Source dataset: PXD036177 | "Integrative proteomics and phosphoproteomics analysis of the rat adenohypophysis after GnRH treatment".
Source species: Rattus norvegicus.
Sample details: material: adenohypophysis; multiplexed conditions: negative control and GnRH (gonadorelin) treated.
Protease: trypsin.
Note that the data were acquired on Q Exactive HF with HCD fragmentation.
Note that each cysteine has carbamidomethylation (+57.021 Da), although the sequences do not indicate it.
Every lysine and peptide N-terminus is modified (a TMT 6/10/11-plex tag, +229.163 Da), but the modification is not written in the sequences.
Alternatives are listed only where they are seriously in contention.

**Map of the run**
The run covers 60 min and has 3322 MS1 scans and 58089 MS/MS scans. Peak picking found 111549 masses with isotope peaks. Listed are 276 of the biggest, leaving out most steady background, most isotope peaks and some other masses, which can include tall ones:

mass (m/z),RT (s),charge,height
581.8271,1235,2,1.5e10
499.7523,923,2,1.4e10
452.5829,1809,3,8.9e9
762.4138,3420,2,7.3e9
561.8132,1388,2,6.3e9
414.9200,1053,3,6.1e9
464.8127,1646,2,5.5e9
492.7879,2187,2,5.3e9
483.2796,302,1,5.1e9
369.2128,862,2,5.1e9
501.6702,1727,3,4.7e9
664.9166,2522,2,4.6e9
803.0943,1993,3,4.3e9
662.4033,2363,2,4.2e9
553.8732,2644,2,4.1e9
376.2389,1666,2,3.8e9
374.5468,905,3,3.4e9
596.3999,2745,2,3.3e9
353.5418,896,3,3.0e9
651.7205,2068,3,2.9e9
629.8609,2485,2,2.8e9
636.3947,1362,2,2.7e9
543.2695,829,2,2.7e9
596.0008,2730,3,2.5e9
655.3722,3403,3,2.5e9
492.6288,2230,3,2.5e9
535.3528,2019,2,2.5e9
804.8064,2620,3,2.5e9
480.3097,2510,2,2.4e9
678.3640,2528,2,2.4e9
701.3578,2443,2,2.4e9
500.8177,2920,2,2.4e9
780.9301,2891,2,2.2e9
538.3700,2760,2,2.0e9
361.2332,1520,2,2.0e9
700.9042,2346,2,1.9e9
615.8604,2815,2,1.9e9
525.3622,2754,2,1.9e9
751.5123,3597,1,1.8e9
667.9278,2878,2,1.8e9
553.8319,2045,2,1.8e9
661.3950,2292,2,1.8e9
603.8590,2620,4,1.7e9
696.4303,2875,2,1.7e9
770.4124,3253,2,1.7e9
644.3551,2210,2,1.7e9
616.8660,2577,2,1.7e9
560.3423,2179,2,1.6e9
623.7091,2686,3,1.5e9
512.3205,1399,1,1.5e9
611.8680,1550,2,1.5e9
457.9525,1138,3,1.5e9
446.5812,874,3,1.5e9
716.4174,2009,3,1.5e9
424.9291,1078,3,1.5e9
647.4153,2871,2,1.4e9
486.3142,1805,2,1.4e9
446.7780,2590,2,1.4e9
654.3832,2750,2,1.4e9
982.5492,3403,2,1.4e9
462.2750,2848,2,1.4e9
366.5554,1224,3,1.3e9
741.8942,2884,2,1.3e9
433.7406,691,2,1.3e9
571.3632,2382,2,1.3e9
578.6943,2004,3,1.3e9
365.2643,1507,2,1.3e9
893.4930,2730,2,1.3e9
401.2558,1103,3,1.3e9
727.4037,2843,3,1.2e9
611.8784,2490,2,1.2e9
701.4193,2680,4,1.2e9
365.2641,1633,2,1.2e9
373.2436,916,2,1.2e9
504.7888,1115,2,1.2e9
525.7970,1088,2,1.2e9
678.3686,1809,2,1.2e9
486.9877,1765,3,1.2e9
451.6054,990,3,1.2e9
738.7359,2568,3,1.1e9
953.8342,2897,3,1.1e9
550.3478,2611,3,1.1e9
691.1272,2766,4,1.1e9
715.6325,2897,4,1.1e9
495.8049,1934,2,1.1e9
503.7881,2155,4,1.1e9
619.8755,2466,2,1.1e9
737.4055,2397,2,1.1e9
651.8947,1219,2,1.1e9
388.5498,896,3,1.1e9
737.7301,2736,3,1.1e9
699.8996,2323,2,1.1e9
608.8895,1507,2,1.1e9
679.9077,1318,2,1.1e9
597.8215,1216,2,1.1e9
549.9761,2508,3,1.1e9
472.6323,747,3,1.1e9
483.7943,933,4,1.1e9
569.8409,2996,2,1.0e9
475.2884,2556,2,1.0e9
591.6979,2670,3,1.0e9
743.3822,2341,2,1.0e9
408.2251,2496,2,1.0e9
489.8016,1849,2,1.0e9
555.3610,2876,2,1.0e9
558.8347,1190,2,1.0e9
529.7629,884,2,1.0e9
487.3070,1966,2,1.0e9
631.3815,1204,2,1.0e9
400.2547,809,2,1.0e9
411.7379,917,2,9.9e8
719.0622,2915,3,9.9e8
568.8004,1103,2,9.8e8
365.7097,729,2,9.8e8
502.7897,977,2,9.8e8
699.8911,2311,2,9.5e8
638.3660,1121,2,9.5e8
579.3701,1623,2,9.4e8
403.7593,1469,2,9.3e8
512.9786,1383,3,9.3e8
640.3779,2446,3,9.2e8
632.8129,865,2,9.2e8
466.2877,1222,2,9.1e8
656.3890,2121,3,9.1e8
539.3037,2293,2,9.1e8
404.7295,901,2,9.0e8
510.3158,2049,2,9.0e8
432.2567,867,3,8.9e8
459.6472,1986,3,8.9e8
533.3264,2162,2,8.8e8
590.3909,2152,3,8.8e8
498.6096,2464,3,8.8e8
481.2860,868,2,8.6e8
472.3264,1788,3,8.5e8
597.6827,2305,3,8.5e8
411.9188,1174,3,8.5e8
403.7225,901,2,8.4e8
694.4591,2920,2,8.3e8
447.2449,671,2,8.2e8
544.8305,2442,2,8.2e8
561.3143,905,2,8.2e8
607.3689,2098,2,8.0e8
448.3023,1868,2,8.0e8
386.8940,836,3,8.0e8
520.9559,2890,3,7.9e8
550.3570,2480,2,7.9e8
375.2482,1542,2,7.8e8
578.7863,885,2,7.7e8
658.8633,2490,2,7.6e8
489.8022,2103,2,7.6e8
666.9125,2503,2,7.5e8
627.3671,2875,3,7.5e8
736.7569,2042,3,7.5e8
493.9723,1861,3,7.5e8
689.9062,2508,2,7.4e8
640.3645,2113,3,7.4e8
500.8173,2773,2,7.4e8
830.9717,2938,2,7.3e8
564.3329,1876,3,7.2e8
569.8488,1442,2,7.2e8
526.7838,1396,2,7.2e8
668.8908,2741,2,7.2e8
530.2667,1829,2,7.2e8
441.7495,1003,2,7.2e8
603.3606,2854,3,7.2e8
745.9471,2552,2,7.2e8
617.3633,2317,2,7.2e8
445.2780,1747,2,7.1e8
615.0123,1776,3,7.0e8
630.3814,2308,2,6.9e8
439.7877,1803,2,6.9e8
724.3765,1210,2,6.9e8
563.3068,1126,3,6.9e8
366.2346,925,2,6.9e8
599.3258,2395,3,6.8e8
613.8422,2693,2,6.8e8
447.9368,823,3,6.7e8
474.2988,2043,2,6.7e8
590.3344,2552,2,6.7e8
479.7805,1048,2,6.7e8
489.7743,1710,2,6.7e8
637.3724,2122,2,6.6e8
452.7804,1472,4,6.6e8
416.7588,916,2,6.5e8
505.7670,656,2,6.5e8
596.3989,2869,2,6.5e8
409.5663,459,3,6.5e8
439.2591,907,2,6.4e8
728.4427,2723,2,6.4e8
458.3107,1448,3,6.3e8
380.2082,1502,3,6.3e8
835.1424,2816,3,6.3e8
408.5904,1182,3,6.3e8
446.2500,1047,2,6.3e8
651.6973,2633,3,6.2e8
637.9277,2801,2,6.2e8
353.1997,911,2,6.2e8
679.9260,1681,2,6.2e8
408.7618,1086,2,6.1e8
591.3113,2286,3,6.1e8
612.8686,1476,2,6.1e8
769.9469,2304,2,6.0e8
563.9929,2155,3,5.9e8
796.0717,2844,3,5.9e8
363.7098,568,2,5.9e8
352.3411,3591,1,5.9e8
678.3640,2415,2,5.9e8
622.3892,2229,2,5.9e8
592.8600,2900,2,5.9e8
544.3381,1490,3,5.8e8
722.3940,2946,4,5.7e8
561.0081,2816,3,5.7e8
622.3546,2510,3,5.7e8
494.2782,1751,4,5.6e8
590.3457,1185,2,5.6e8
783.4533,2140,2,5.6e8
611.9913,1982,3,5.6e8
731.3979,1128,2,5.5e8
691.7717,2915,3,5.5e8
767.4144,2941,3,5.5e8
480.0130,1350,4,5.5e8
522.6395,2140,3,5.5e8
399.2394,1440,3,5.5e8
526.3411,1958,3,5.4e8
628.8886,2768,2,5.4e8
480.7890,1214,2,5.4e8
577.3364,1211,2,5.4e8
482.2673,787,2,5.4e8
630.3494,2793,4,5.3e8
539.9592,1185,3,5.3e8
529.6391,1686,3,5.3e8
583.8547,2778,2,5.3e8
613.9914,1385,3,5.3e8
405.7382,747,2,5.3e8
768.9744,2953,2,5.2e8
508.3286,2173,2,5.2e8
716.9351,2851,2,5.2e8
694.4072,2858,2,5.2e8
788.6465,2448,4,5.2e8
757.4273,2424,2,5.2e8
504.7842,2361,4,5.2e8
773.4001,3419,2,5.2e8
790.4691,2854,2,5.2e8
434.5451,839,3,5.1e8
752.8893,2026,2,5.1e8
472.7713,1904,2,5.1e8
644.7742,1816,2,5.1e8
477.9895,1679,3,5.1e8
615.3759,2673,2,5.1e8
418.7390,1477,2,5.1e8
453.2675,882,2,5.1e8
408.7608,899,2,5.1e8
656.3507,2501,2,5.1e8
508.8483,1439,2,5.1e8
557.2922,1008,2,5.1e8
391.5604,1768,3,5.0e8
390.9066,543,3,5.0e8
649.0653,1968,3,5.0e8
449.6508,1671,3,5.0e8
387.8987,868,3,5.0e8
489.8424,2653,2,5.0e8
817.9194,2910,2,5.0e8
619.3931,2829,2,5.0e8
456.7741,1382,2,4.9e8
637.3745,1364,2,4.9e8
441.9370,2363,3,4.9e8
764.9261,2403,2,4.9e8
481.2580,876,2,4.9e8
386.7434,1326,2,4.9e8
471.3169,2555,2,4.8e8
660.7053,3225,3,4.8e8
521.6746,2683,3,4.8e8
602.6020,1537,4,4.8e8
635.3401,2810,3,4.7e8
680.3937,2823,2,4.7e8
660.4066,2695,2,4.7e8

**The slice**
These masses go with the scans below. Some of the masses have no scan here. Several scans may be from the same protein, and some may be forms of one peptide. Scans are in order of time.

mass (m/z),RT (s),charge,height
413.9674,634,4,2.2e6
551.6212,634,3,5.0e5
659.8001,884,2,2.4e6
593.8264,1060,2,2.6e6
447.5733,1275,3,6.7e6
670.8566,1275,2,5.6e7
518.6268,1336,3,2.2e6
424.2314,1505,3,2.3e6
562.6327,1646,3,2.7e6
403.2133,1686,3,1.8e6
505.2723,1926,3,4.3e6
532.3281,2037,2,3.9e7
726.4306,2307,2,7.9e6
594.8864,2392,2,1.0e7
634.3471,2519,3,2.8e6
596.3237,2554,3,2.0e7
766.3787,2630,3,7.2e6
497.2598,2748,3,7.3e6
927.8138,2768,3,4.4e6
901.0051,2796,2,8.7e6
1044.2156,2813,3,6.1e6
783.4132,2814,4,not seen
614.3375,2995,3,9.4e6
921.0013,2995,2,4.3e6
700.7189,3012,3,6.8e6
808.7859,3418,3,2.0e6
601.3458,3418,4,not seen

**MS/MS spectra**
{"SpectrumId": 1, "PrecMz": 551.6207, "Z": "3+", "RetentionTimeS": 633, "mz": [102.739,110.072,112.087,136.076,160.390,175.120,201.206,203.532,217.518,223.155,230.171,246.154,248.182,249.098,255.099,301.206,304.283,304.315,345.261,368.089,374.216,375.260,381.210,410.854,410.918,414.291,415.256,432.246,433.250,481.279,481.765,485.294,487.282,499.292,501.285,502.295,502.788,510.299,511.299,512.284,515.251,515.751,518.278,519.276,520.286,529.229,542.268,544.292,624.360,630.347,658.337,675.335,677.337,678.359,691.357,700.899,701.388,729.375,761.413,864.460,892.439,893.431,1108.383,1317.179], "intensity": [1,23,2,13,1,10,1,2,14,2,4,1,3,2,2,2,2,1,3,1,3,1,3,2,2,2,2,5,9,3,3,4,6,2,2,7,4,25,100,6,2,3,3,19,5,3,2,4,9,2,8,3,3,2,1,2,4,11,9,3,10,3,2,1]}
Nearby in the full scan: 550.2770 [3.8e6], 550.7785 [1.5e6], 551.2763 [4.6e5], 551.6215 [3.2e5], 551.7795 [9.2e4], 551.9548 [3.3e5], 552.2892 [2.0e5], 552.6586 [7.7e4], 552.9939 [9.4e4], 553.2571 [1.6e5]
Sequence: NAENAYHIHQAR (confidence 99%)
From: Chromatin-remodeling ATPase INO80 (Ino80, D4A6Q6)
Peak labels: [(110.072, "immonium H"), (112.087, "immonium R-NH3"), (136.076, "immonium Y"), (175.120, "y1"), (230.171, "whole tag"), (246.154, "y2"), (374.216, "y3"), (381.210, "y6²⁺"), (415.256, "b2"), (515.251, "b7²⁺"), (515.751, "b7²⁺ M+1"), (544.292, "b3"), (624.360, "y5"), (630.347, "a4"), (658.337, "b4"), (729.375, "b5"), (761.413, "y6"), (892.439, "b6")]

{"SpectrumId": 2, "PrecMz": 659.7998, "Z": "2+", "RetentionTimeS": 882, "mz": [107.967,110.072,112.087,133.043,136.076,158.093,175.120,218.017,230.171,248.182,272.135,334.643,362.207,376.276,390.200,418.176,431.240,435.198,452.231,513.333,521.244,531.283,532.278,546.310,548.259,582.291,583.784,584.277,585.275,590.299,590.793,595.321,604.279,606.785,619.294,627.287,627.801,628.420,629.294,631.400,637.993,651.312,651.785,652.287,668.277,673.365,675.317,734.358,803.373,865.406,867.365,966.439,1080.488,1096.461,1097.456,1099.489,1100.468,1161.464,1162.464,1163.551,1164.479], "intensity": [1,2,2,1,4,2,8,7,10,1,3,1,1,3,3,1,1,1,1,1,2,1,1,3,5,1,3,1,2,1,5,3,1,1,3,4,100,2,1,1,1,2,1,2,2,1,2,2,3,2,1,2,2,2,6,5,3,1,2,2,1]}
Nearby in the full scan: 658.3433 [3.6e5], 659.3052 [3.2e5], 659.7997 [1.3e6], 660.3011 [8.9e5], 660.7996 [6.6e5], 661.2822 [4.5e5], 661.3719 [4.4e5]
Sequence: CMM[Oxidation]AQYNR (confidence 85%)
From: Stress-induced-phosphoprotein 1 (Stip1, O35814)
Peak labels: [(112.087, "immonium R-NH3"), (133.043, "immonium C(cam)"), (136.076, "immonium Y"), (158.093, "y1-NH3"), (175.120, "y1"), (230.171, "whole tag"), (272.135, "y2-NH3"), (362.207, "a1"), (390.200, "b1"), (435.198, "y3-NH3"), (452.231, "y3"), (521.244, "b2"), (604.279, "b3-CH4SO"), (627.801, "precursor-CH4SO²⁺"), (651.312, "y5"), (668.277, "b3"), (675.317, "b4-CH4SO"), (734.358, "y6-CH4SO"), (803.373, "b5-CH4SO"), (867.365, "b5"), (966.439, "b6-CH4SO"), (1080.488, "b7-CH4SO")]

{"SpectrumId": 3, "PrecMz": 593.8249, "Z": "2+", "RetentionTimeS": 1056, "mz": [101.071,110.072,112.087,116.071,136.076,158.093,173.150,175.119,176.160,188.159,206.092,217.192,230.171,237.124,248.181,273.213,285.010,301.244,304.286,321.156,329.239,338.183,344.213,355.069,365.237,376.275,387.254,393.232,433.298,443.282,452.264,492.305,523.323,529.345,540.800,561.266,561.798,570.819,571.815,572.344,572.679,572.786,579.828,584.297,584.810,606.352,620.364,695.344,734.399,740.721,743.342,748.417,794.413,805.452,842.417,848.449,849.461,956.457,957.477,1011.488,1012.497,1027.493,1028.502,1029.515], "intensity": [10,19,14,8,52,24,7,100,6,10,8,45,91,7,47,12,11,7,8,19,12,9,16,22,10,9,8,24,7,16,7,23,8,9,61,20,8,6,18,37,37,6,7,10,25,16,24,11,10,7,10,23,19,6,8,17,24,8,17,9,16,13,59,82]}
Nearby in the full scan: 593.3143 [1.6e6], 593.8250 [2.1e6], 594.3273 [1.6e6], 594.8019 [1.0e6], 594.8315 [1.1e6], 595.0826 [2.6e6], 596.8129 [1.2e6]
Sequence: YVQQTYR (confidence 99%)
From: Rho GDP dissociation inhibitor beta (Arhgdib, A0A8I5ZXI2)
Peak labels: [(101.071, "immonium Q"), (112.087, "immonium R-NH3"), (136.076, "immonium Y"), (158.093, "y1-NH3"), (175.119, "y1"), (230.171, "whole tag"), (321.156, "y2-NH3"), (338.183, "y2"), (365.237, "a1"), (393.232, "b1"), (492.305, "b2"), (584.810, "precursor-H2O²⁺"), (620.364, "b3"), (695.344, "y5"), (748.417, "b4"), (794.413, "y6"), (849.461, "b5")]

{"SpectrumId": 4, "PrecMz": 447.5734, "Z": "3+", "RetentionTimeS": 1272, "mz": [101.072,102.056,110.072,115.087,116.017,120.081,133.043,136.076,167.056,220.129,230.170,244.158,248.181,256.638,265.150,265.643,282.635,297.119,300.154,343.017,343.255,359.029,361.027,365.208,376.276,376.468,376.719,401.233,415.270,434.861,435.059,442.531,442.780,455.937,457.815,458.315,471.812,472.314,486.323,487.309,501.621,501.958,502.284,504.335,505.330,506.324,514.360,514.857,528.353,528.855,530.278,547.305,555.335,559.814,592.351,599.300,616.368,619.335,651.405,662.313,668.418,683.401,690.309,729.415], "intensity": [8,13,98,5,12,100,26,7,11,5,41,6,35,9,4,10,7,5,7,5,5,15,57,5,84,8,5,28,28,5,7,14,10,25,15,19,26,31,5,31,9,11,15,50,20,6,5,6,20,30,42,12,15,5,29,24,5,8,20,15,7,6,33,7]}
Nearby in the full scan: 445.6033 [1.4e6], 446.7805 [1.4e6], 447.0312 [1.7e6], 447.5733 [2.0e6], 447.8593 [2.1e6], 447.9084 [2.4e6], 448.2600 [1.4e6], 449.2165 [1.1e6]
Sequence: GNECFQK (confidence 99%)
From: Stress-induced-phosphoprotein 1 (Stip1, O35814)
Peak labels: [(101.072, "immonium Q"), (102.056, "immonium E"), (120.081, "immonium F"), (133.043, "immonium C(cam)"), (230.170, "whole tag"), (244.158, "y2-NH3²⁺"), (376.276, "y1"), (401.233, "b2"), (486.323, "y2-H2O"), (487.309, "y2-NH3"), (502.284, "a3"), (504.335, "y2"), (530.278, "b3"), (651.405, "y3"), (662.313, "a4"), (690.309, "b4")]

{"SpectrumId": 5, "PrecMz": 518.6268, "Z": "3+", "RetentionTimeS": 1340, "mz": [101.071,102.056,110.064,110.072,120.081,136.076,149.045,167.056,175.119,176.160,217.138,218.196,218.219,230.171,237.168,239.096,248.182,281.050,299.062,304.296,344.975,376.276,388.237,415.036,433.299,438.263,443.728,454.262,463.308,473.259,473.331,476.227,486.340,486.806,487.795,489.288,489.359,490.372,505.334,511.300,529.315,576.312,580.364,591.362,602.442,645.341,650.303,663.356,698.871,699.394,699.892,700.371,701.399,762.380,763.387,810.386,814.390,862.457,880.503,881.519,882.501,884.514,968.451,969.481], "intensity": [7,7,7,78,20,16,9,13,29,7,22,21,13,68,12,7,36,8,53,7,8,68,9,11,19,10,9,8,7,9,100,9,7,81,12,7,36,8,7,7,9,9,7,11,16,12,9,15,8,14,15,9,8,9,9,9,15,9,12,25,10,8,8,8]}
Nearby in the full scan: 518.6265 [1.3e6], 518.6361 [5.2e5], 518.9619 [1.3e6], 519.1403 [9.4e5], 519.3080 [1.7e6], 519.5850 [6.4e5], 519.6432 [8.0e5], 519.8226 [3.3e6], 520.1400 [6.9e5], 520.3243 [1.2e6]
Sequence: unassigned

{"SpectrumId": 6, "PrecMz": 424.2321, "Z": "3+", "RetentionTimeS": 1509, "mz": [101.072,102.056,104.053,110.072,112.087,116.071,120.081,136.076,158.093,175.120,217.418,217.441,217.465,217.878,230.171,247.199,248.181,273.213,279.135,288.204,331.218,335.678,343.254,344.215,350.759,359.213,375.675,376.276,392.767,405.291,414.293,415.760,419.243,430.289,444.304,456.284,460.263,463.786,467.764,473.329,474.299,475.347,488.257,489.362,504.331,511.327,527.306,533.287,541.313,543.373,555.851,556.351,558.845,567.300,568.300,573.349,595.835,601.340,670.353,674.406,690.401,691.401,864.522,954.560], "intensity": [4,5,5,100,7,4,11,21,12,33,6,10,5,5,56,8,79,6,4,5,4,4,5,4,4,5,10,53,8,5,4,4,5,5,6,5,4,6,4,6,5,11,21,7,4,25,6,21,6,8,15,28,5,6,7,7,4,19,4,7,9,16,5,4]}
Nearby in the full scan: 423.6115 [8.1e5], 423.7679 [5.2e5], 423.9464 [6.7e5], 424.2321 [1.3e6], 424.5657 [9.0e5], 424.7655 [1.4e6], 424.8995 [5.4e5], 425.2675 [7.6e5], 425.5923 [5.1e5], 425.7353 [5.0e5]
Sequence: EELHNMLR (confidence 99%)
From: Chromatin-remodeling ATPase INO80 (Ino80, D4A6Q6)
Peak labels: [(102.056, "immonium E"), (104.053, "immonium M"), (110.072, "immonium H"), (112.087, "immonium R-NH3"), (158.093, "y1-NH3"), (175.120, "y1"), (230.171, "whole tag"), (288.204, "y2"), (331.218, "a1"), (335.678, "y5²⁺"), (359.213, "b1"), (419.243, "y3"), (460.263, "a2"), (488.257, "b2"), (533.287, "y4"), (573.349, "a3"), (601.340, "b3"), (670.353, "y5")]

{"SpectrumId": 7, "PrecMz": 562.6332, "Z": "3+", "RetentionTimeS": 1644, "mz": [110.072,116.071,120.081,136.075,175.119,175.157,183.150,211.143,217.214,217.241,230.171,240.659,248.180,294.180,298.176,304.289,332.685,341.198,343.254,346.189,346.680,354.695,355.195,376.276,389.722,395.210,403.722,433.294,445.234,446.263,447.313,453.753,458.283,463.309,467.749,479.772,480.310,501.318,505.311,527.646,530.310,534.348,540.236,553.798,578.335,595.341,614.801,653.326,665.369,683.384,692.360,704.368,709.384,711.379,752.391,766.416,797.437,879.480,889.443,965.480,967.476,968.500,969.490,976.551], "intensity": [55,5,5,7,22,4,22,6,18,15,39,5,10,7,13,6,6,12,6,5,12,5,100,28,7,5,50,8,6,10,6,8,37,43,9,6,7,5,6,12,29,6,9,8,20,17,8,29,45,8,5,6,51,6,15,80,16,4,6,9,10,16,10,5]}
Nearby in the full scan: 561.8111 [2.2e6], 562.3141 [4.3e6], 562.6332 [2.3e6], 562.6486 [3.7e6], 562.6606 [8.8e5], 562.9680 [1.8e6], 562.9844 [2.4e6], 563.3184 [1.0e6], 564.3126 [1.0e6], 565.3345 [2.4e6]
Sequence: LDPQNHVLYSN[Deamidated]R (confidence 95%)
From: Stress-induced-phosphoprotein 1 (Stip1, O35814)
Peak labels: [(110.072, "immonium H"), (136.075, "immonium Y"), (175.119, "y1"), (230.171, "whole tag"), (343.254, "b1"), (445.234, "y7²⁺"), (458.283, "b2"), (467.749, "b6²⁺"), (540.236, "y4"), (614.801, "y10²⁺"), (653.326, "y5"), (665.369, "b4-H2O"), (683.384, "b4"), (752.391, "y6"), (797.437, "b5"), (889.443, "y7")]

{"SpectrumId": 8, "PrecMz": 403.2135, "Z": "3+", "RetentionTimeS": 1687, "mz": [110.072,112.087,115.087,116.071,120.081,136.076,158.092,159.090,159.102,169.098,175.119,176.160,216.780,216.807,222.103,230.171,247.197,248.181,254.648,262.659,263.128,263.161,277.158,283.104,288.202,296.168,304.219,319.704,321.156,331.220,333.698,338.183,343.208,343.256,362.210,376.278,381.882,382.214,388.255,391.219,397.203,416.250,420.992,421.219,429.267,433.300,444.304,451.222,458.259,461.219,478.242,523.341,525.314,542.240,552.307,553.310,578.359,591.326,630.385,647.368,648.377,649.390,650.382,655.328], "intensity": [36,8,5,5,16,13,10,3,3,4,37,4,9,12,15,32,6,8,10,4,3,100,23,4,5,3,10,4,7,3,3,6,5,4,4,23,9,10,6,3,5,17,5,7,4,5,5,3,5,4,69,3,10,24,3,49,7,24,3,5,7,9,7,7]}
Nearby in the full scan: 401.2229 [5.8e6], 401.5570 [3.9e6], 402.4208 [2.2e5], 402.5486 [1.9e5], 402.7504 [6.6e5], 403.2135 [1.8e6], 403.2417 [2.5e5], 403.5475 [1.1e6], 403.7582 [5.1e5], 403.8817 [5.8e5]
Sequence: WHLGM[Oxidation]YR (confidence 99%)
From: Arylsulfatase B (Arsb, P50430)
Peak labels: [(110.072, "immonium H"), (112.087, "immonium R-NH3"), (136.076, "immonium Y"), (158.092, "y1-NH3"), (159.090, "immonium W"), (175.119, "y1"), (230.171, "whole tag"), (277.158, "b2²⁺"), (321.156, "y2-NH3"), (333.698, "b3²⁺"), (338.183, "y2"), (362.210, "b4²⁺"), (381.882, "precursor-CH4SO³⁺"), (382.214, "precursor-CH4SO³⁺ M+1"), (388.255, "a1"), (416.250, "b1"), (421.219, "y3-CH4SO"), (478.242, "y4-CH4SO"), (525.314, "a2"), (542.240, "y4"), (553.310, "b2"), (591.326, "y5-CH4SO"), (648.377, "b3-H2O"), (655.328, "y5")]

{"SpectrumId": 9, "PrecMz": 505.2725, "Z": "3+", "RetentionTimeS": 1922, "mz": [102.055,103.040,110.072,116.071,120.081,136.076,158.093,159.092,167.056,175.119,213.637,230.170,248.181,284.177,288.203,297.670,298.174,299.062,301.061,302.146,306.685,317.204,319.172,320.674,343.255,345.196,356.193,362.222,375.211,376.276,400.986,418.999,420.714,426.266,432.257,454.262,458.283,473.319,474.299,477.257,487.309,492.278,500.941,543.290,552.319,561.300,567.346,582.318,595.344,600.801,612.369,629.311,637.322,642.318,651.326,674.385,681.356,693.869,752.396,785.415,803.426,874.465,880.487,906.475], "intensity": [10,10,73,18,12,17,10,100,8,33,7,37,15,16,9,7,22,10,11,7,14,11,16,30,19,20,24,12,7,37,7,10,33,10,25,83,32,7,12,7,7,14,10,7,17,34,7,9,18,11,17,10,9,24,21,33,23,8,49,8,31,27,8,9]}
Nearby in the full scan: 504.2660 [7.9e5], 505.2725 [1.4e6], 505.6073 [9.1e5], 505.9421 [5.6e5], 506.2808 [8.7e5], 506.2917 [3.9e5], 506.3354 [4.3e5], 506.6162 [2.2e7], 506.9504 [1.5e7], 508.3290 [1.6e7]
Sequence: SHWAELEISGR (confidence 99%)
From: poly(A)-specific ribonuclease (Cnot6l, A0A8I6AL98)
Peak labels: [(102.055, "immonium E"), (110.072, "immonium H"), (158.093, "y1-NH3"), (159.092, "immonium W"), (175.119, "y1"), (230.170, "whole tag"), (302.146, "y3-NH3"), (317.204, "b1"), (319.172, "y3"), (320.674, "b3²⁺"), (356.193, "b4²⁺"), (420.714, "b5²⁺"), (426.266, "a2"), (432.257, "y4"), (454.262, "b2"), (477.257, "b6²⁺"), (543.290, "y5-H2O"), (561.300, "y5"), (674.385, "y6"), (785.415, "y7-H2O"), (803.426, "y7"), (874.465, "y8")]

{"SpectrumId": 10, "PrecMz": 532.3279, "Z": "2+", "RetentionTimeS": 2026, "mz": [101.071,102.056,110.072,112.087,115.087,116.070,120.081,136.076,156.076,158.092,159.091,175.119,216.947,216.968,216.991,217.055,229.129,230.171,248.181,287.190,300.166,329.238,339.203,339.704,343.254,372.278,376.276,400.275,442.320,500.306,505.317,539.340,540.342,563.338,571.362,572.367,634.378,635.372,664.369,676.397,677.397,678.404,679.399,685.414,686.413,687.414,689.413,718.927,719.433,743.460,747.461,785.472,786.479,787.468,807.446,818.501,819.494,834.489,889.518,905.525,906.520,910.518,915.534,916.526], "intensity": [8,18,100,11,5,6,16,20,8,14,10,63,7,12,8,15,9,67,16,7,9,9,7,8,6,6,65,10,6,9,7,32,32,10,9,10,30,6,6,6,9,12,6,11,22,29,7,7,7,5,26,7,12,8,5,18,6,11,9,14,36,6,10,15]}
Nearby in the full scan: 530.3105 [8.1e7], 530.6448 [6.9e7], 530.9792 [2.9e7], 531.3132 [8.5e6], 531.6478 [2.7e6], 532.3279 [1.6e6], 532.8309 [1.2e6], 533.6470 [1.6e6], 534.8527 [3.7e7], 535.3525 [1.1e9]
Sequence: GIYALAAR (confidence 99%)
From: Kinesin-like protein (rCG_44775, A6I5I0)
Peak labels: [(112.087, "immonium R-NH3"), (136.076, "immonium Y"), (158.092, "y1-NH3"), (175.119, "y1"), (229.129, "y2-NH3"), (230.171, "whole tag"), (287.190, "b1"), (300.166, "y3-NH3"), (372.278, "a2"), (400.275, "b2"), (563.338, "b3"), (634.378, "b4"), (664.369, "y6"), (747.461, "b5"), (818.501, "b6"), (889.518, "b7")]

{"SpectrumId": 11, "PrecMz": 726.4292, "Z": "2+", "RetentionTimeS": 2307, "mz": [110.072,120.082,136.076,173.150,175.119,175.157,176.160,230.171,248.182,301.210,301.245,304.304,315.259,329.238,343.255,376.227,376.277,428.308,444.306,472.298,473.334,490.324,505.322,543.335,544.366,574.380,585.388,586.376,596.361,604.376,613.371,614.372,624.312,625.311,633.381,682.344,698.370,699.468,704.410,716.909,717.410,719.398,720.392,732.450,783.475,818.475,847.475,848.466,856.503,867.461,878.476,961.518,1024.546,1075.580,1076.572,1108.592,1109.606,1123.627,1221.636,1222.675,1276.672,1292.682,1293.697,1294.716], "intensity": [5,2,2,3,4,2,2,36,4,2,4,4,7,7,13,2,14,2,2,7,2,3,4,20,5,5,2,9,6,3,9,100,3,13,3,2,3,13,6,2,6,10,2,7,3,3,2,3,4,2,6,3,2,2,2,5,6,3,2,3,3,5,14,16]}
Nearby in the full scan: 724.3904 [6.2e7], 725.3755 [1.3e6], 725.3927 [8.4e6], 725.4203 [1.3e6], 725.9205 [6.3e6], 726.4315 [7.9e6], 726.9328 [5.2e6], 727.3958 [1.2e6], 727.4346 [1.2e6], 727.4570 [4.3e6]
Sequence: VVGSEFVQ[Deamidated]K (confidence 65%); else LFNDVQEK isolated at M+1 (confidence 5%)
The fragments do not clearly separate these candidates.
From: 26S proteasome regulatory subunit 6B (Psmc4, Q63570), if the peptide is right
Peak labels (first sequence): [(120.082, "immonium F"), (230.171, "whole tag"), (301.245, "a1"), (329.238, "b1"), (376.227, "y4²⁺"), (376.277, "y1"), (428.308, "b2"), (505.322, "y2"), (586.376, "y3-H2O"), (604.376, "y3"), (717.410, "precursor-H2O²⁺"), (848.466, "b6"), (1024.546, "y7"), (1076.572, "b8"), (1123.627, "y8")]

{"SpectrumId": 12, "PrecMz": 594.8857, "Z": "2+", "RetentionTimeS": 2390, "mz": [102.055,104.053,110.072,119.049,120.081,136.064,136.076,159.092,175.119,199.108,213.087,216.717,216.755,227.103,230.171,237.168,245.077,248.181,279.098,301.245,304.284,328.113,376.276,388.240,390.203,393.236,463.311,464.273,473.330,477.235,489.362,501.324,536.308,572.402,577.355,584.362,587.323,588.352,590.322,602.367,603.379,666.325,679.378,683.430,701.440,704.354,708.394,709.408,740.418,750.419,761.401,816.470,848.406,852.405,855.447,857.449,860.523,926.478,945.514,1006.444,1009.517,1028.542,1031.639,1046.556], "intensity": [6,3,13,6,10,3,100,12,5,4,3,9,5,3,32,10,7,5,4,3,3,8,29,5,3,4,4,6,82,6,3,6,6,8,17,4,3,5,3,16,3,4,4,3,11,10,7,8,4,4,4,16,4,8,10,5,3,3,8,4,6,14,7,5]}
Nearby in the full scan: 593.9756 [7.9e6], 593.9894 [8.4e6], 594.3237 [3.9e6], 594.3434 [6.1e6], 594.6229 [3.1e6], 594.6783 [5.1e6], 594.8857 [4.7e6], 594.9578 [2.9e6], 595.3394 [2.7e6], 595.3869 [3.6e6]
Sequence: unidentified

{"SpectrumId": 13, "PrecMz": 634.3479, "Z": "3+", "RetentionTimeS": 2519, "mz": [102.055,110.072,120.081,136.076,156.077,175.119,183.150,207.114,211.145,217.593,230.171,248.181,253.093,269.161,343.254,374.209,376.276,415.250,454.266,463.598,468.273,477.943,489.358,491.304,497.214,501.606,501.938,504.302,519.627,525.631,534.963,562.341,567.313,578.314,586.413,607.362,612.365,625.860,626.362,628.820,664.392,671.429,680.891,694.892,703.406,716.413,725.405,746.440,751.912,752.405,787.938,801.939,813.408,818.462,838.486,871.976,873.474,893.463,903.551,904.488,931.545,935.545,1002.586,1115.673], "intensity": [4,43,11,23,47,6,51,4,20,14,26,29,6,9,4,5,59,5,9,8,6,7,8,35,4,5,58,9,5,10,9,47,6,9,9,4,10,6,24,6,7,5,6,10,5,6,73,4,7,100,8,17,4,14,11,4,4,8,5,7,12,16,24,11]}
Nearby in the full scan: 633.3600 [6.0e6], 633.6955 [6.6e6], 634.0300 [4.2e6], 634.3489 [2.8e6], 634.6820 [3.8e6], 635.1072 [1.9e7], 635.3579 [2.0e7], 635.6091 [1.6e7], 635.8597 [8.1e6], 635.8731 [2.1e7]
Sequence: MAILMDHNCPIK (confidence 90%)
From: Synaptic vesicular amine transporter (Slc18a2, Q01827)
Peak labels: [(110.072, "immonium H"), (230.171, "whole tag"), (376.276, "y1"), (489.358, "y2"), (586.413, "y3"), (746.440, "y4"), (904.488, "b6")]

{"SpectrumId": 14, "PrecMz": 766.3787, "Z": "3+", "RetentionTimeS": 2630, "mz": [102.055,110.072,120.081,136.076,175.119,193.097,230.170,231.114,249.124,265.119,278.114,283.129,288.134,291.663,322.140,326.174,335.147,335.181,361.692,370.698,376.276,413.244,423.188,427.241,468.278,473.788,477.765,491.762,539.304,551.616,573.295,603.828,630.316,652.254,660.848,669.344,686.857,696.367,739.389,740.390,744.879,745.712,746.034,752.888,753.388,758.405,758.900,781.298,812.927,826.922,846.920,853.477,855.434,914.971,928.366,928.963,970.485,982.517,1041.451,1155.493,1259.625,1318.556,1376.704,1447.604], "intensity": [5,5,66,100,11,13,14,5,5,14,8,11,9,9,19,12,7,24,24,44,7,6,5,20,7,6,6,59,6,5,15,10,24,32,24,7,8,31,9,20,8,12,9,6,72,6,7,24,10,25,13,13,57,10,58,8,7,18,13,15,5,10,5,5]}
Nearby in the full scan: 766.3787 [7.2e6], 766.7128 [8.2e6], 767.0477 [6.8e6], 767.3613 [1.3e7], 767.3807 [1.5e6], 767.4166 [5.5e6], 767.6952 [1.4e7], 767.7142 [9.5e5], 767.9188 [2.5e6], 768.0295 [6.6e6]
Sequence: TKEEMENANFGFTGYT (confidence 99%)
From: NADH dehydrogenase [ubiquinone] 1 alpha subcomplex subunit 13 (rCG_38845, A6KAA4)
Peak labels: [(102.055, "y1-H2O"), (120.081, "immonium F"), (136.076, "immonium Y"), (230.170, "whole tag"), (231.114, "internal FT-H2O"), (249.124, "internal FT"), (265.119, "y2-H2O"), (283.129, "y2"), (322.140, "y3-H2O"), (423.188, "y4-H2O"), (473.788, "b4²⁺"), (539.304, "b5²⁺"), (603.828, "b6²⁺"), (660.848, "b7²⁺"), (696.367, "b8²⁺"), (744.879, "b9-NH3²⁺"), (753.388, "b9²⁺"), (826.922, "b10²⁺"), (846.920, "b11-NH3²⁺"), (855.434, "b11²⁺"), (928.963, "b12²⁺"), (970.485, "b13-H2O²⁺")]
Further peaks fit a co-eluting peptide: THNSALEYNIFEGMECR (3+, m/z 767.36): y1 175.119, y2 335.147, b2 468.278, y5 652.254, b5 740.390, y6 781.298, b6 853.477, y7 928.366, b7 982.517, y8 1041.451, y9 1155.493, b9 1259.625, y10 1318.556, y11 1447.604

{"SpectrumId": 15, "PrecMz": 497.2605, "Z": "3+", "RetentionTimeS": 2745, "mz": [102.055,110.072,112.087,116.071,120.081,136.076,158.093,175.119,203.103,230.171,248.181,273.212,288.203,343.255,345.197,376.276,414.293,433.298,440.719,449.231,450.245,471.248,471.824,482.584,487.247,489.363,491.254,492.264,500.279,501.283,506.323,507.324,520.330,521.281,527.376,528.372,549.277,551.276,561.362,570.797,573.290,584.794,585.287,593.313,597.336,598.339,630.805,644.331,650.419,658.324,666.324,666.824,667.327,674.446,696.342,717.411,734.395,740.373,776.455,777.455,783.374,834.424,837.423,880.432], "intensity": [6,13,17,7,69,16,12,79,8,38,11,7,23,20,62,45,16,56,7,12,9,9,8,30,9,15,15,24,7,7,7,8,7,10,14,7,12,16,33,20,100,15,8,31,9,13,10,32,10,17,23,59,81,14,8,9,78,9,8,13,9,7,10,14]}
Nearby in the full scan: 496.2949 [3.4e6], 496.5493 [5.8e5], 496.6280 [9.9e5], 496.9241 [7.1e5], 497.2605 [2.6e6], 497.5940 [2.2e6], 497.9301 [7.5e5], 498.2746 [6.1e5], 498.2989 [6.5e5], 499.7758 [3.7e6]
Sequence: not identified

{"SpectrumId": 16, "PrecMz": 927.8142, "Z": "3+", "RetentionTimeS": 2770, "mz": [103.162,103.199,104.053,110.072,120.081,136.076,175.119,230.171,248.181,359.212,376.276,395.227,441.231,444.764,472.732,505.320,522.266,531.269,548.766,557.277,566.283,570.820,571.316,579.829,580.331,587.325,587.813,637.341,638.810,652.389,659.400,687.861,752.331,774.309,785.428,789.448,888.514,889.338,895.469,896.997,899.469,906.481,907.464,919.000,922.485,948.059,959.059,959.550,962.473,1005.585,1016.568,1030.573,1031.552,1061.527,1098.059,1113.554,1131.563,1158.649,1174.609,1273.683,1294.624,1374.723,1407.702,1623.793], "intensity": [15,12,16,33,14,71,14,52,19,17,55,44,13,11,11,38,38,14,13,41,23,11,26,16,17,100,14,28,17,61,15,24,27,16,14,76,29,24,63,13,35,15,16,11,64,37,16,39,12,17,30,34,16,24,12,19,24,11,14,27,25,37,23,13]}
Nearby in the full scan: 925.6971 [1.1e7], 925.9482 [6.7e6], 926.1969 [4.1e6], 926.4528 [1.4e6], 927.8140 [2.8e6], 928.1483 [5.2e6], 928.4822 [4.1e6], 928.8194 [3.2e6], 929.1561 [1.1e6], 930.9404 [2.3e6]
Sequence: ELDPTNMTYITN[Deamidated]QAAVHFEK (confidence 99%)
From: Stress-induced-phosphoprotein 1 (Stip1, O35814)
Peak labels: [(104.053, "immonium M"), (110.072, "immonium H"), (120.081, "immonium F"), (136.076, "immonium Y"), (230.171, "whole tag"), (359.212, "b1"), (376.276, "y1"), (395.227, "y4²⁺"), (444.764, "y5²⁺"), (505.320, "y2"), (570.820, "y8-H2O²⁺"), (571.316, "y8-NH3²⁺"), (579.829, "y8²⁺"), (580.331, "y8²⁺ M+1"), (587.325, "b3"), (637.341, "y9²⁺"), (652.389, "y3"), (687.861, "y10²⁺"), (785.428, "b5"), (789.448, "y4"), (888.514, "y5"), (899.469, "b6"), (959.550, "y6"), (1098.059, "y17²⁺"), (1113.554, "b8-H2O"), (1131.563, "b8"), (1158.649, "y8"), (1273.683, "y9"), (1294.624, "b9"), (1374.723, "y10"), (1407.702, "b10"), (1623.793, "b12")]

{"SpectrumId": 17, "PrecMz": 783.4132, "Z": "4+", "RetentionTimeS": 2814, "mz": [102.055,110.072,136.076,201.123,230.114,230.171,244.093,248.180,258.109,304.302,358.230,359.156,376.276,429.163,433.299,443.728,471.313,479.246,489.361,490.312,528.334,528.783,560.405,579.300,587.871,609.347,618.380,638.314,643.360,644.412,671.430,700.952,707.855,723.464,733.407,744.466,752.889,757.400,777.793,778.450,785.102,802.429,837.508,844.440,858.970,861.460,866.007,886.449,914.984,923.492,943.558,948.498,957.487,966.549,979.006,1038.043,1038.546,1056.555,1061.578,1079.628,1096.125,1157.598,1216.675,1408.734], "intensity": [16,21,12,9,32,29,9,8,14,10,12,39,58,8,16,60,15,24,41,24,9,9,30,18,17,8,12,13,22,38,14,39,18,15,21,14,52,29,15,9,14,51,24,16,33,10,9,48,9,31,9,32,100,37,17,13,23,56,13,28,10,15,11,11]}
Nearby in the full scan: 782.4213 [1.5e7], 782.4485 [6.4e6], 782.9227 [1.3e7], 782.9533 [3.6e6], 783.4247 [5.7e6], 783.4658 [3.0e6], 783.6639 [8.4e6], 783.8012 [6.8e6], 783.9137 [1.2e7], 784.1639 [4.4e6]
Sequence: QLGDNEAVTQEIVGCAHLENYALK (confidence 99%)
From: Vacuolar protein sorting-associated protein VTA1 homolog (Vta1, A6JP73)
Peak labels: [(102.055, "immonium E"), (110.072, "immonium H"), (136.076, "immonium Y"), (201.123, "internal VT"), (230.114, "internal TQ"), (230.171, "whole tag"), (244.093, "internal NE"), (258.109, "internal QE"), (358.230, "b1"), (359.156, "internal TQE"), (376.276, "y1"), (471.313, "b2"), (489.361, "y2"), (528.334, "b3"), (560.405, "y3"), (643.360, "b4"), (723.464, "y4"), (752.889, "y11²⁺"), (757.400, "b5"), (802.429, "y12²⁺"), (837.508, "y5"), (858.970, "y13²⁺"), (886.449, "b6"), (914.984, "y14-NH3²⁺"), (923.492, "y14²⁺"), (957.487, "b7"), (966.549, "y6"), (979.006, "y15-NH3²⁺"), (1038.043, "y16²⁺"), (1038.546, "b8-H2O"), (1056.555, "b8"), (1079.628, "y7"), (1157.598, "b9"), (1216.675, "y8")]

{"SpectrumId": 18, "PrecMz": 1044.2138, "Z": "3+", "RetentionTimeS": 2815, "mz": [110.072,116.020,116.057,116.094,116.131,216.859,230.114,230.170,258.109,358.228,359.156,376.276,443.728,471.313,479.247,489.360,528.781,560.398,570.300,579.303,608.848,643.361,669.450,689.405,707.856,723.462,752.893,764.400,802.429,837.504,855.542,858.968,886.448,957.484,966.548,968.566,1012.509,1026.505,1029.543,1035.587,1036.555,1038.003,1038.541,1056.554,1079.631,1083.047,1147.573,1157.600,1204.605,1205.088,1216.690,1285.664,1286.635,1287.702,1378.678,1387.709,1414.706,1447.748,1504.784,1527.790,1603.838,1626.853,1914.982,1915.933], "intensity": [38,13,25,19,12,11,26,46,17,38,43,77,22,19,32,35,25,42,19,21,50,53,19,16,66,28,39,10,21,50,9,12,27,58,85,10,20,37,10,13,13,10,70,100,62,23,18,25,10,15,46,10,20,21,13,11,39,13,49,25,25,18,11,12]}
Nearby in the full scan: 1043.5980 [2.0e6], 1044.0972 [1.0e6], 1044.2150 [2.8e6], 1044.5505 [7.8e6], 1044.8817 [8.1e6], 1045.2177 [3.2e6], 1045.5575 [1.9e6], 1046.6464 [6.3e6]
The same neutral mass as scan 17, at another charge and at about the same time. Recurring here: scan 17's y4, y5, y6, y7, y8, y11²⁺, y12²⁺ and y13²⁺.
Sequence: QLGDNEAVTQEIVGCAHLENYALK (confidence 99%)
From: Vacuolar protein sorting-associated protein VTA1 homolog (Vta1, A6JP73)
Peak labels: [(110.072, "immonium H"), (230.114, "internal TQ"), (230.170, "whole tag"), (258.109, "internal QE"), (358.228, "b1"), (359.156, "internal TQE"), (376.276, "y1"), (471.313, "b2"), (489.360, "y2"), (560.398, "y3"), (608.848, "y8²⁺"), (643.361, "b4"), (723.462, "y4"), (752.893, "y11²⁺"), (802.429, "y12²⁺"), (837.504, "y5"), (858.968, "y13²⁺"), (886.448, "b6"), (957.484, "b7"), (966.548, "y6"), (1026.505, "b17²⁺"), (1038.541, "precursor-NH3³⁺"), (1056.554, "b8"), (1079.631, "y7"), (1083.047, "b18²⁺"), (1147.573, "b19²⁺"), (1157.600, "b9"), (1216.690, "y8"), (1285.664, "b10"), (1414.706, "b11"), (1447.748, "y10"), (1504.784, "y11"), (1527.790, "b12"), (1603.838, "y12"), (1626.853, "b13")]

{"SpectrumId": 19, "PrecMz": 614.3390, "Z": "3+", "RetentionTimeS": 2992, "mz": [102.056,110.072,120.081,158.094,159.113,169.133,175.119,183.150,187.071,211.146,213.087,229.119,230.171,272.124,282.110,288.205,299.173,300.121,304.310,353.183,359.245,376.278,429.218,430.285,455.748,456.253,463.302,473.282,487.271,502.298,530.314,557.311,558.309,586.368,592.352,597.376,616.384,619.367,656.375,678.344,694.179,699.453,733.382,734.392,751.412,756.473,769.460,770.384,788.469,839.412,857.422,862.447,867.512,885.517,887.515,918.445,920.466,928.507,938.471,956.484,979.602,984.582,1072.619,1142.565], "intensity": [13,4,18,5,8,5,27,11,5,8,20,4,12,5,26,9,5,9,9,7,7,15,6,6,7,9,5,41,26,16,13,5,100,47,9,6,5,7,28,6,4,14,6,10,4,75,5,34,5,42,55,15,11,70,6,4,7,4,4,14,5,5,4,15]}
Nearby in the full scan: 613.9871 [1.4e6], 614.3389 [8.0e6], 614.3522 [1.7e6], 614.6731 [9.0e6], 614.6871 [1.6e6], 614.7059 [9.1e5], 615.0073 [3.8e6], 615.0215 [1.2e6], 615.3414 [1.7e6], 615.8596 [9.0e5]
Sequence: EQAPDSVEGLLNALR (confidence 99%)
From: CYFIP related Rac1 interactor A (Cyria, A6HAQ2)
Peak labels: [(102.056, "immonium E"), (158.094, "y1-NH3"), (175.119, "y1"), (187.071, "internal EG"), (213.087, "internal PD"), (229.119, "internal VE"), (230.171, "whole tag"), (282.110, "internal PDS-H2O"), (288.205, "y2"), (299.173, "internal LNA"), (300.121, "internal PDS"), (359.245, "y3"), (456.253, "y4-NH3"), (473.282, "y4"), (487.271, "b2"), (530.314, "a3"), (558.309, "b3"), (586.368, "y5"), (699.453, "y6"), (733.382, "y14-NH3²⁺"), (756.473, "y7"), (770.384, "b5"), (839.412, "b6-H2O"), (857.422, "b6"), (867.512, "y8-H2O"), (885.517, "y8"), (938.471, "b7-H2O"), (956.484, "b7"), (984.582, "y9"), (1142.565, "b9")]
Further peaks fit a co-eluting peptide: FLEDQPIIPELAAR (3+, m/z 614.35): b3 619.367, y6 656.375, b4 734.392, y7 769.460, b5 862.447

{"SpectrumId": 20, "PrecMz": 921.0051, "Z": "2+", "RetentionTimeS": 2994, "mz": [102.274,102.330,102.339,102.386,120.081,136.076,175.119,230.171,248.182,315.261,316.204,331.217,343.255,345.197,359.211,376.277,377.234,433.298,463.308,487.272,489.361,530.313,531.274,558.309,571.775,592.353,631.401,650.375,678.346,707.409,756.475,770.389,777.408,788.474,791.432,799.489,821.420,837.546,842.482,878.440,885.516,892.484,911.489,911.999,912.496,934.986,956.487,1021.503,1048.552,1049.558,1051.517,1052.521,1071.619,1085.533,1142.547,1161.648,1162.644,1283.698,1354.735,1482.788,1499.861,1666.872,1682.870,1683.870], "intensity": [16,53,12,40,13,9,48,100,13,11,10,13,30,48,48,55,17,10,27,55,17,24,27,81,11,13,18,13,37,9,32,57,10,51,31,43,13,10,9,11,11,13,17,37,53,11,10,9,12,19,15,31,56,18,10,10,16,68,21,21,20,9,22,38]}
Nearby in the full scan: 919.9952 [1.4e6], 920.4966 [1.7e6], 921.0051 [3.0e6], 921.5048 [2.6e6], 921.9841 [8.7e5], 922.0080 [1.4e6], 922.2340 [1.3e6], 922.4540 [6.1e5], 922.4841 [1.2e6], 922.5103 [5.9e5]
Same neutral mass as scan 19, at another charge and at about the same time. The peaks in common include scan 19's b2, b3, b5, b7, b9, y1, y7 and y8.
Sequence: EQAPDSVEGLLNALR (confidence 99%)
From: CYFIP related Rac1 interactor A (Cyria, A6HAQ2)
Peak labels: [(175.119, "y1"), (230.171, "whole tag"), (331.217, "a1"), (359.211, "b1"), (487.272, "b2"), (530.313, "a3"), (558.309, "b3"), (756.475, "y7"), (770.389, "b5"), (885.516, "y8"), (911.999, "precursor-H2O²⁺"), (912.496, "precursor-NH3²⁺"), (956.487, "b7"), (1071.619, "y10"), (1085.533, "b8"), (1142.547, "b9"), (1283.698, "y12"), (1354.735, "y13"), (1666.872, "b14")]

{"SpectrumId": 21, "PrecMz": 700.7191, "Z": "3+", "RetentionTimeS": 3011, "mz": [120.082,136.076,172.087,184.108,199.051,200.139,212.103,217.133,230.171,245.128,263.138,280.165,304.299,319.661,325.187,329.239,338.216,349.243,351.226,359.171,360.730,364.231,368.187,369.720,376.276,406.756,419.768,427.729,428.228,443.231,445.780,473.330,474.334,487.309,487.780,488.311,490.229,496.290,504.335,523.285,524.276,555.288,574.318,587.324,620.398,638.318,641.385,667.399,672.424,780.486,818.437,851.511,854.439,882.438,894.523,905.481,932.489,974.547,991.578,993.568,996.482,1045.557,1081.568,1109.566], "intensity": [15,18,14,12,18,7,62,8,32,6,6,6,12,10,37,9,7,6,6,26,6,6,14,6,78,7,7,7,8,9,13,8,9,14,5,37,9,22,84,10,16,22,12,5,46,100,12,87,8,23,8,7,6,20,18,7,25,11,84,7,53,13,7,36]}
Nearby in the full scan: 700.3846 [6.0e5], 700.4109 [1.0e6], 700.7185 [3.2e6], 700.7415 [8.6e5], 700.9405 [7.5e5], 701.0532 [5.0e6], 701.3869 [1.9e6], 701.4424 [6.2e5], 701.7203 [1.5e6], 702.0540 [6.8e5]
Sequence: FM[Oxidation]NPFNLPNLYQK (confidence 99%)
From: Stress-induced-phosphoprotein 1 (Stip1, O35814)
Peak labels: [(120.082, "immonium F"), (136.076, "immonium Y"), (184.108, "internal NP-CO"), (212.103, "internal NP"), (217.133, "internal PF-CO"), (230.171, "whole tag"), (245.128, "internal PF"), (325.187, "internal NLP"), (349.243, "a1"), (359.171, "internal NPF"), (376.276, "y1"), (487.309, "y2-NH3"), (487.780, "y6-NH3²⁺"), (496.290, "y6²⁺"), (504.335, "y2"), (524.276, "b2"), (574.318, "b3-CH4SO"), (638.318, "b3"), (667.399, "y3"), (780.486, "y4"), (818.437, "b5-CH4SO"), (854.439, "a5"), (882.438, "b5"), (894.523, "y5"), (932.489, "b6-CH4SO"), (974.547, "y6-NH3"), (991.578, "y6"), (996.482, "b6"), (1081.568, "a7"), (1109.566, "b7")]

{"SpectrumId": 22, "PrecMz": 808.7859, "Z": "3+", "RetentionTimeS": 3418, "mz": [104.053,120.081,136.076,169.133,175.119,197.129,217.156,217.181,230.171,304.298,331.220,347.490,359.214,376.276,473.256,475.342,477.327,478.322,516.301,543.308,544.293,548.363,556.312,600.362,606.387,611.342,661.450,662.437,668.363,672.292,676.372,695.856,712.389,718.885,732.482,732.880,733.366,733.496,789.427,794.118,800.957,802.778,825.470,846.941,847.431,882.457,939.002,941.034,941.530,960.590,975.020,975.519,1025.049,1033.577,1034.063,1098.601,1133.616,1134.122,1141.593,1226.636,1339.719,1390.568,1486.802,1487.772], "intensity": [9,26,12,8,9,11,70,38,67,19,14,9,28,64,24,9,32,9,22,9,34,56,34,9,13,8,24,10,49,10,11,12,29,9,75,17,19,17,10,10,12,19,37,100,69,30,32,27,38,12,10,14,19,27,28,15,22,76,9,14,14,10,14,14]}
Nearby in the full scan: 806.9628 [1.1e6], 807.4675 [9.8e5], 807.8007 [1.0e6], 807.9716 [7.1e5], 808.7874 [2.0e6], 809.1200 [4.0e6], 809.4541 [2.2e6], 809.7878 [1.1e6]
Sequence: ENAPAIIFIDEIDAIATK plus a sodium ion in place of a proton (+21.982 Da), site not determined (confidence 90%)
From: 26S proteasome regulatory subunit 6B (Psmc4, Q63570)
Peak labels: [(120.081, "immonium F"), (230.171, "whole tag"), (359.214, "b1"), (376.276, "y1"), (473.256, "b2"), (477.327, "y2"), (516.301, "a3"), (544.293, "b3"), (548.363, "y3"), (661.450, "y4"), (712.389, "b5"), (732.482, "y5"), (802.778, "precursor-H2O³⁺"), (825.470, "b6"), (941.034, "y15²⁺"), (941.530, "y15²⁺ M+1"), (960.590, "y7"), (1025.049, "y17-NH3²⁺"), (1033.577, "y17²⁺"), (1226.636, "y9"), (1339.719, "y10"), (1486.802, "y11")]

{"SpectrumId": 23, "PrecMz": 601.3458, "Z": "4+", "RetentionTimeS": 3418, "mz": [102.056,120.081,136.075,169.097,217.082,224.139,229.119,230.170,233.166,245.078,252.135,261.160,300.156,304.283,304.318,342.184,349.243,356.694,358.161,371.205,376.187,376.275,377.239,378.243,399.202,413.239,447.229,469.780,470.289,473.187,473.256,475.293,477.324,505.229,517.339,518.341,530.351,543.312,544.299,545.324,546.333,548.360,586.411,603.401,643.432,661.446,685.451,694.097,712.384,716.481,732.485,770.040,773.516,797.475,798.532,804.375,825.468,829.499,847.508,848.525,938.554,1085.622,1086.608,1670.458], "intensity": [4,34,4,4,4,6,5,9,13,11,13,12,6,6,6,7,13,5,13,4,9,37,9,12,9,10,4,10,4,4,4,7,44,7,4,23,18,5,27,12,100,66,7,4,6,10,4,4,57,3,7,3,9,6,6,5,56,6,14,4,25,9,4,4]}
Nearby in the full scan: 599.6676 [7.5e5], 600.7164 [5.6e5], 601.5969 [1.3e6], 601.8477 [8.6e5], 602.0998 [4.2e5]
Compared with scan 22, this peptide measures about 21.98 Da lighter. The peaks in common include that scan's b3, b5, b6, y1, y2, y3, y4 and y5.
Sequence: ENAPAIIFIDEIDAIATK (confidence 99%)
From: 26S proteasome regulatory subunit 6B (Psmc4, Q63570)
Peak labels: [(102.056, "immonium E"), (120.081, "immonium F"), (169.097, "internal AP"), (217.082, "internal DE-CO"), (229.119, "internal ID"), (230.170, "whole tag"), (233.166, "internal IF-CO"), (245.078, "internal DE"), (261.160, "internal IF"), (300.156, "internal IDA"), (358.161, "internal IDE"), (376.187, "internal FID"), (376.275, "y1"), (413.239, "internal IDAI"), (473.187, "internal DEID"), (473.256, "b2"), (477.324, "y2"), (505.229, "internal FIDE"), (530.351, "y3-H2O"), (544.299, "b3"), (545.324, "y8²⁺"), (548.360, "y3"), (643.432, "y4-H2O"), (661.446, "y4"), (712.384, "b5"), (732.485, "y5"), (797.475, "a6"), (825.468, "b6"), (829.499, "y6-H2O"), (847.508, "y6"), (938.554, "b7"), (1085.622, "b8")]

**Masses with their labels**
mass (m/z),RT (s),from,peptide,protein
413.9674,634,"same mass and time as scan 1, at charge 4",NAENAYHIHQAR,Ino80
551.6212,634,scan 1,NAENAYHIHQAR,Ino80
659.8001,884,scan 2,CMM[Oxidation]AQYNR,Stip1
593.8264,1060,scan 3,YVQQTYR,Arhgdib
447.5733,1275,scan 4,GNECFQK,Stip1
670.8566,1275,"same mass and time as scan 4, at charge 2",GNECFQK,Stip1
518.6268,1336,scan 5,unknown,-
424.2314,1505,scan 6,EELHNMLR,Ino80
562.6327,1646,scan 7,LDPQNHVLYSN[Deamidated]R,Stip1
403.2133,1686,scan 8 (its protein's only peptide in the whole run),WHLGM[Oxidation]YR,Arsb (rests on one peptide)
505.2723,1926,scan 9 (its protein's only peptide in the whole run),SHWAELEISGR,Cnot6l (rests on one peptide)
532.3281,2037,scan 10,GIYALAAR,Kinesin-like protein (A6I5I0)
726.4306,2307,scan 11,VVGSEFVQ[Deamidated]K (uncertain),"Psmc4, if the peptide is right"
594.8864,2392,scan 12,unknown,-
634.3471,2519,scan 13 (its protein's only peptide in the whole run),MAILMDHNCPIK,Slc18a2 (rests on one peptide)
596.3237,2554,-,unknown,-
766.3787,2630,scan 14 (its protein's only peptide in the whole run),TKEEMENANFGFTGYT,NADH dehydrogenase [ubiquinone] 1 alpha subcomplex subunit 13 (A6KAA4) (rests on one peptide)
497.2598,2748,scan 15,unknown,-
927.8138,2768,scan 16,ELDPTNMTYITN[Deamidated]QAAVHFEK,Stip1
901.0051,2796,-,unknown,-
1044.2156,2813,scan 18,QLGDNEAVTQEIVGCAHLENYALK,Vta1
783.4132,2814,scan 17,QLGDNEAVTQEIVGCAHLENYALK,Vta1
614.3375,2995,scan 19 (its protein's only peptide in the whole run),EQAPDSVEGLLNALR,Cyria (rests on one peptide)
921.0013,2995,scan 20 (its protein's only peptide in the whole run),EQAPDSVEGLLNALR,Cyria (rests on one peptide)
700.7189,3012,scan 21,FM[Oxidation]NPFNLPNLYQK,Stip1
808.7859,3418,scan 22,ENAPAIIFIDEIDAIATK with a sodium ion in place of a proton (+21.982 Da) (unlocalised),Psmc4
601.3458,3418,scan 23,ENAPAIIFIDEIDAIATK,Psmc4

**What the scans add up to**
- Scans 1 and 6: 2 peptides of Chromatin-remodeling ATPase INO80 (Ino80, D4A6Q6). These scans cover residues 157-164 and 456-467 of its 1559 residues.
- Scans 2, 4, 7, 16 and 21: 5 peptides of Stress-induced-phosphoprotein 1 (Stip1, O35814). These scans cover residues 33-44, 124-136, 253-272, 367-373 and 471-478 of its 543 residues.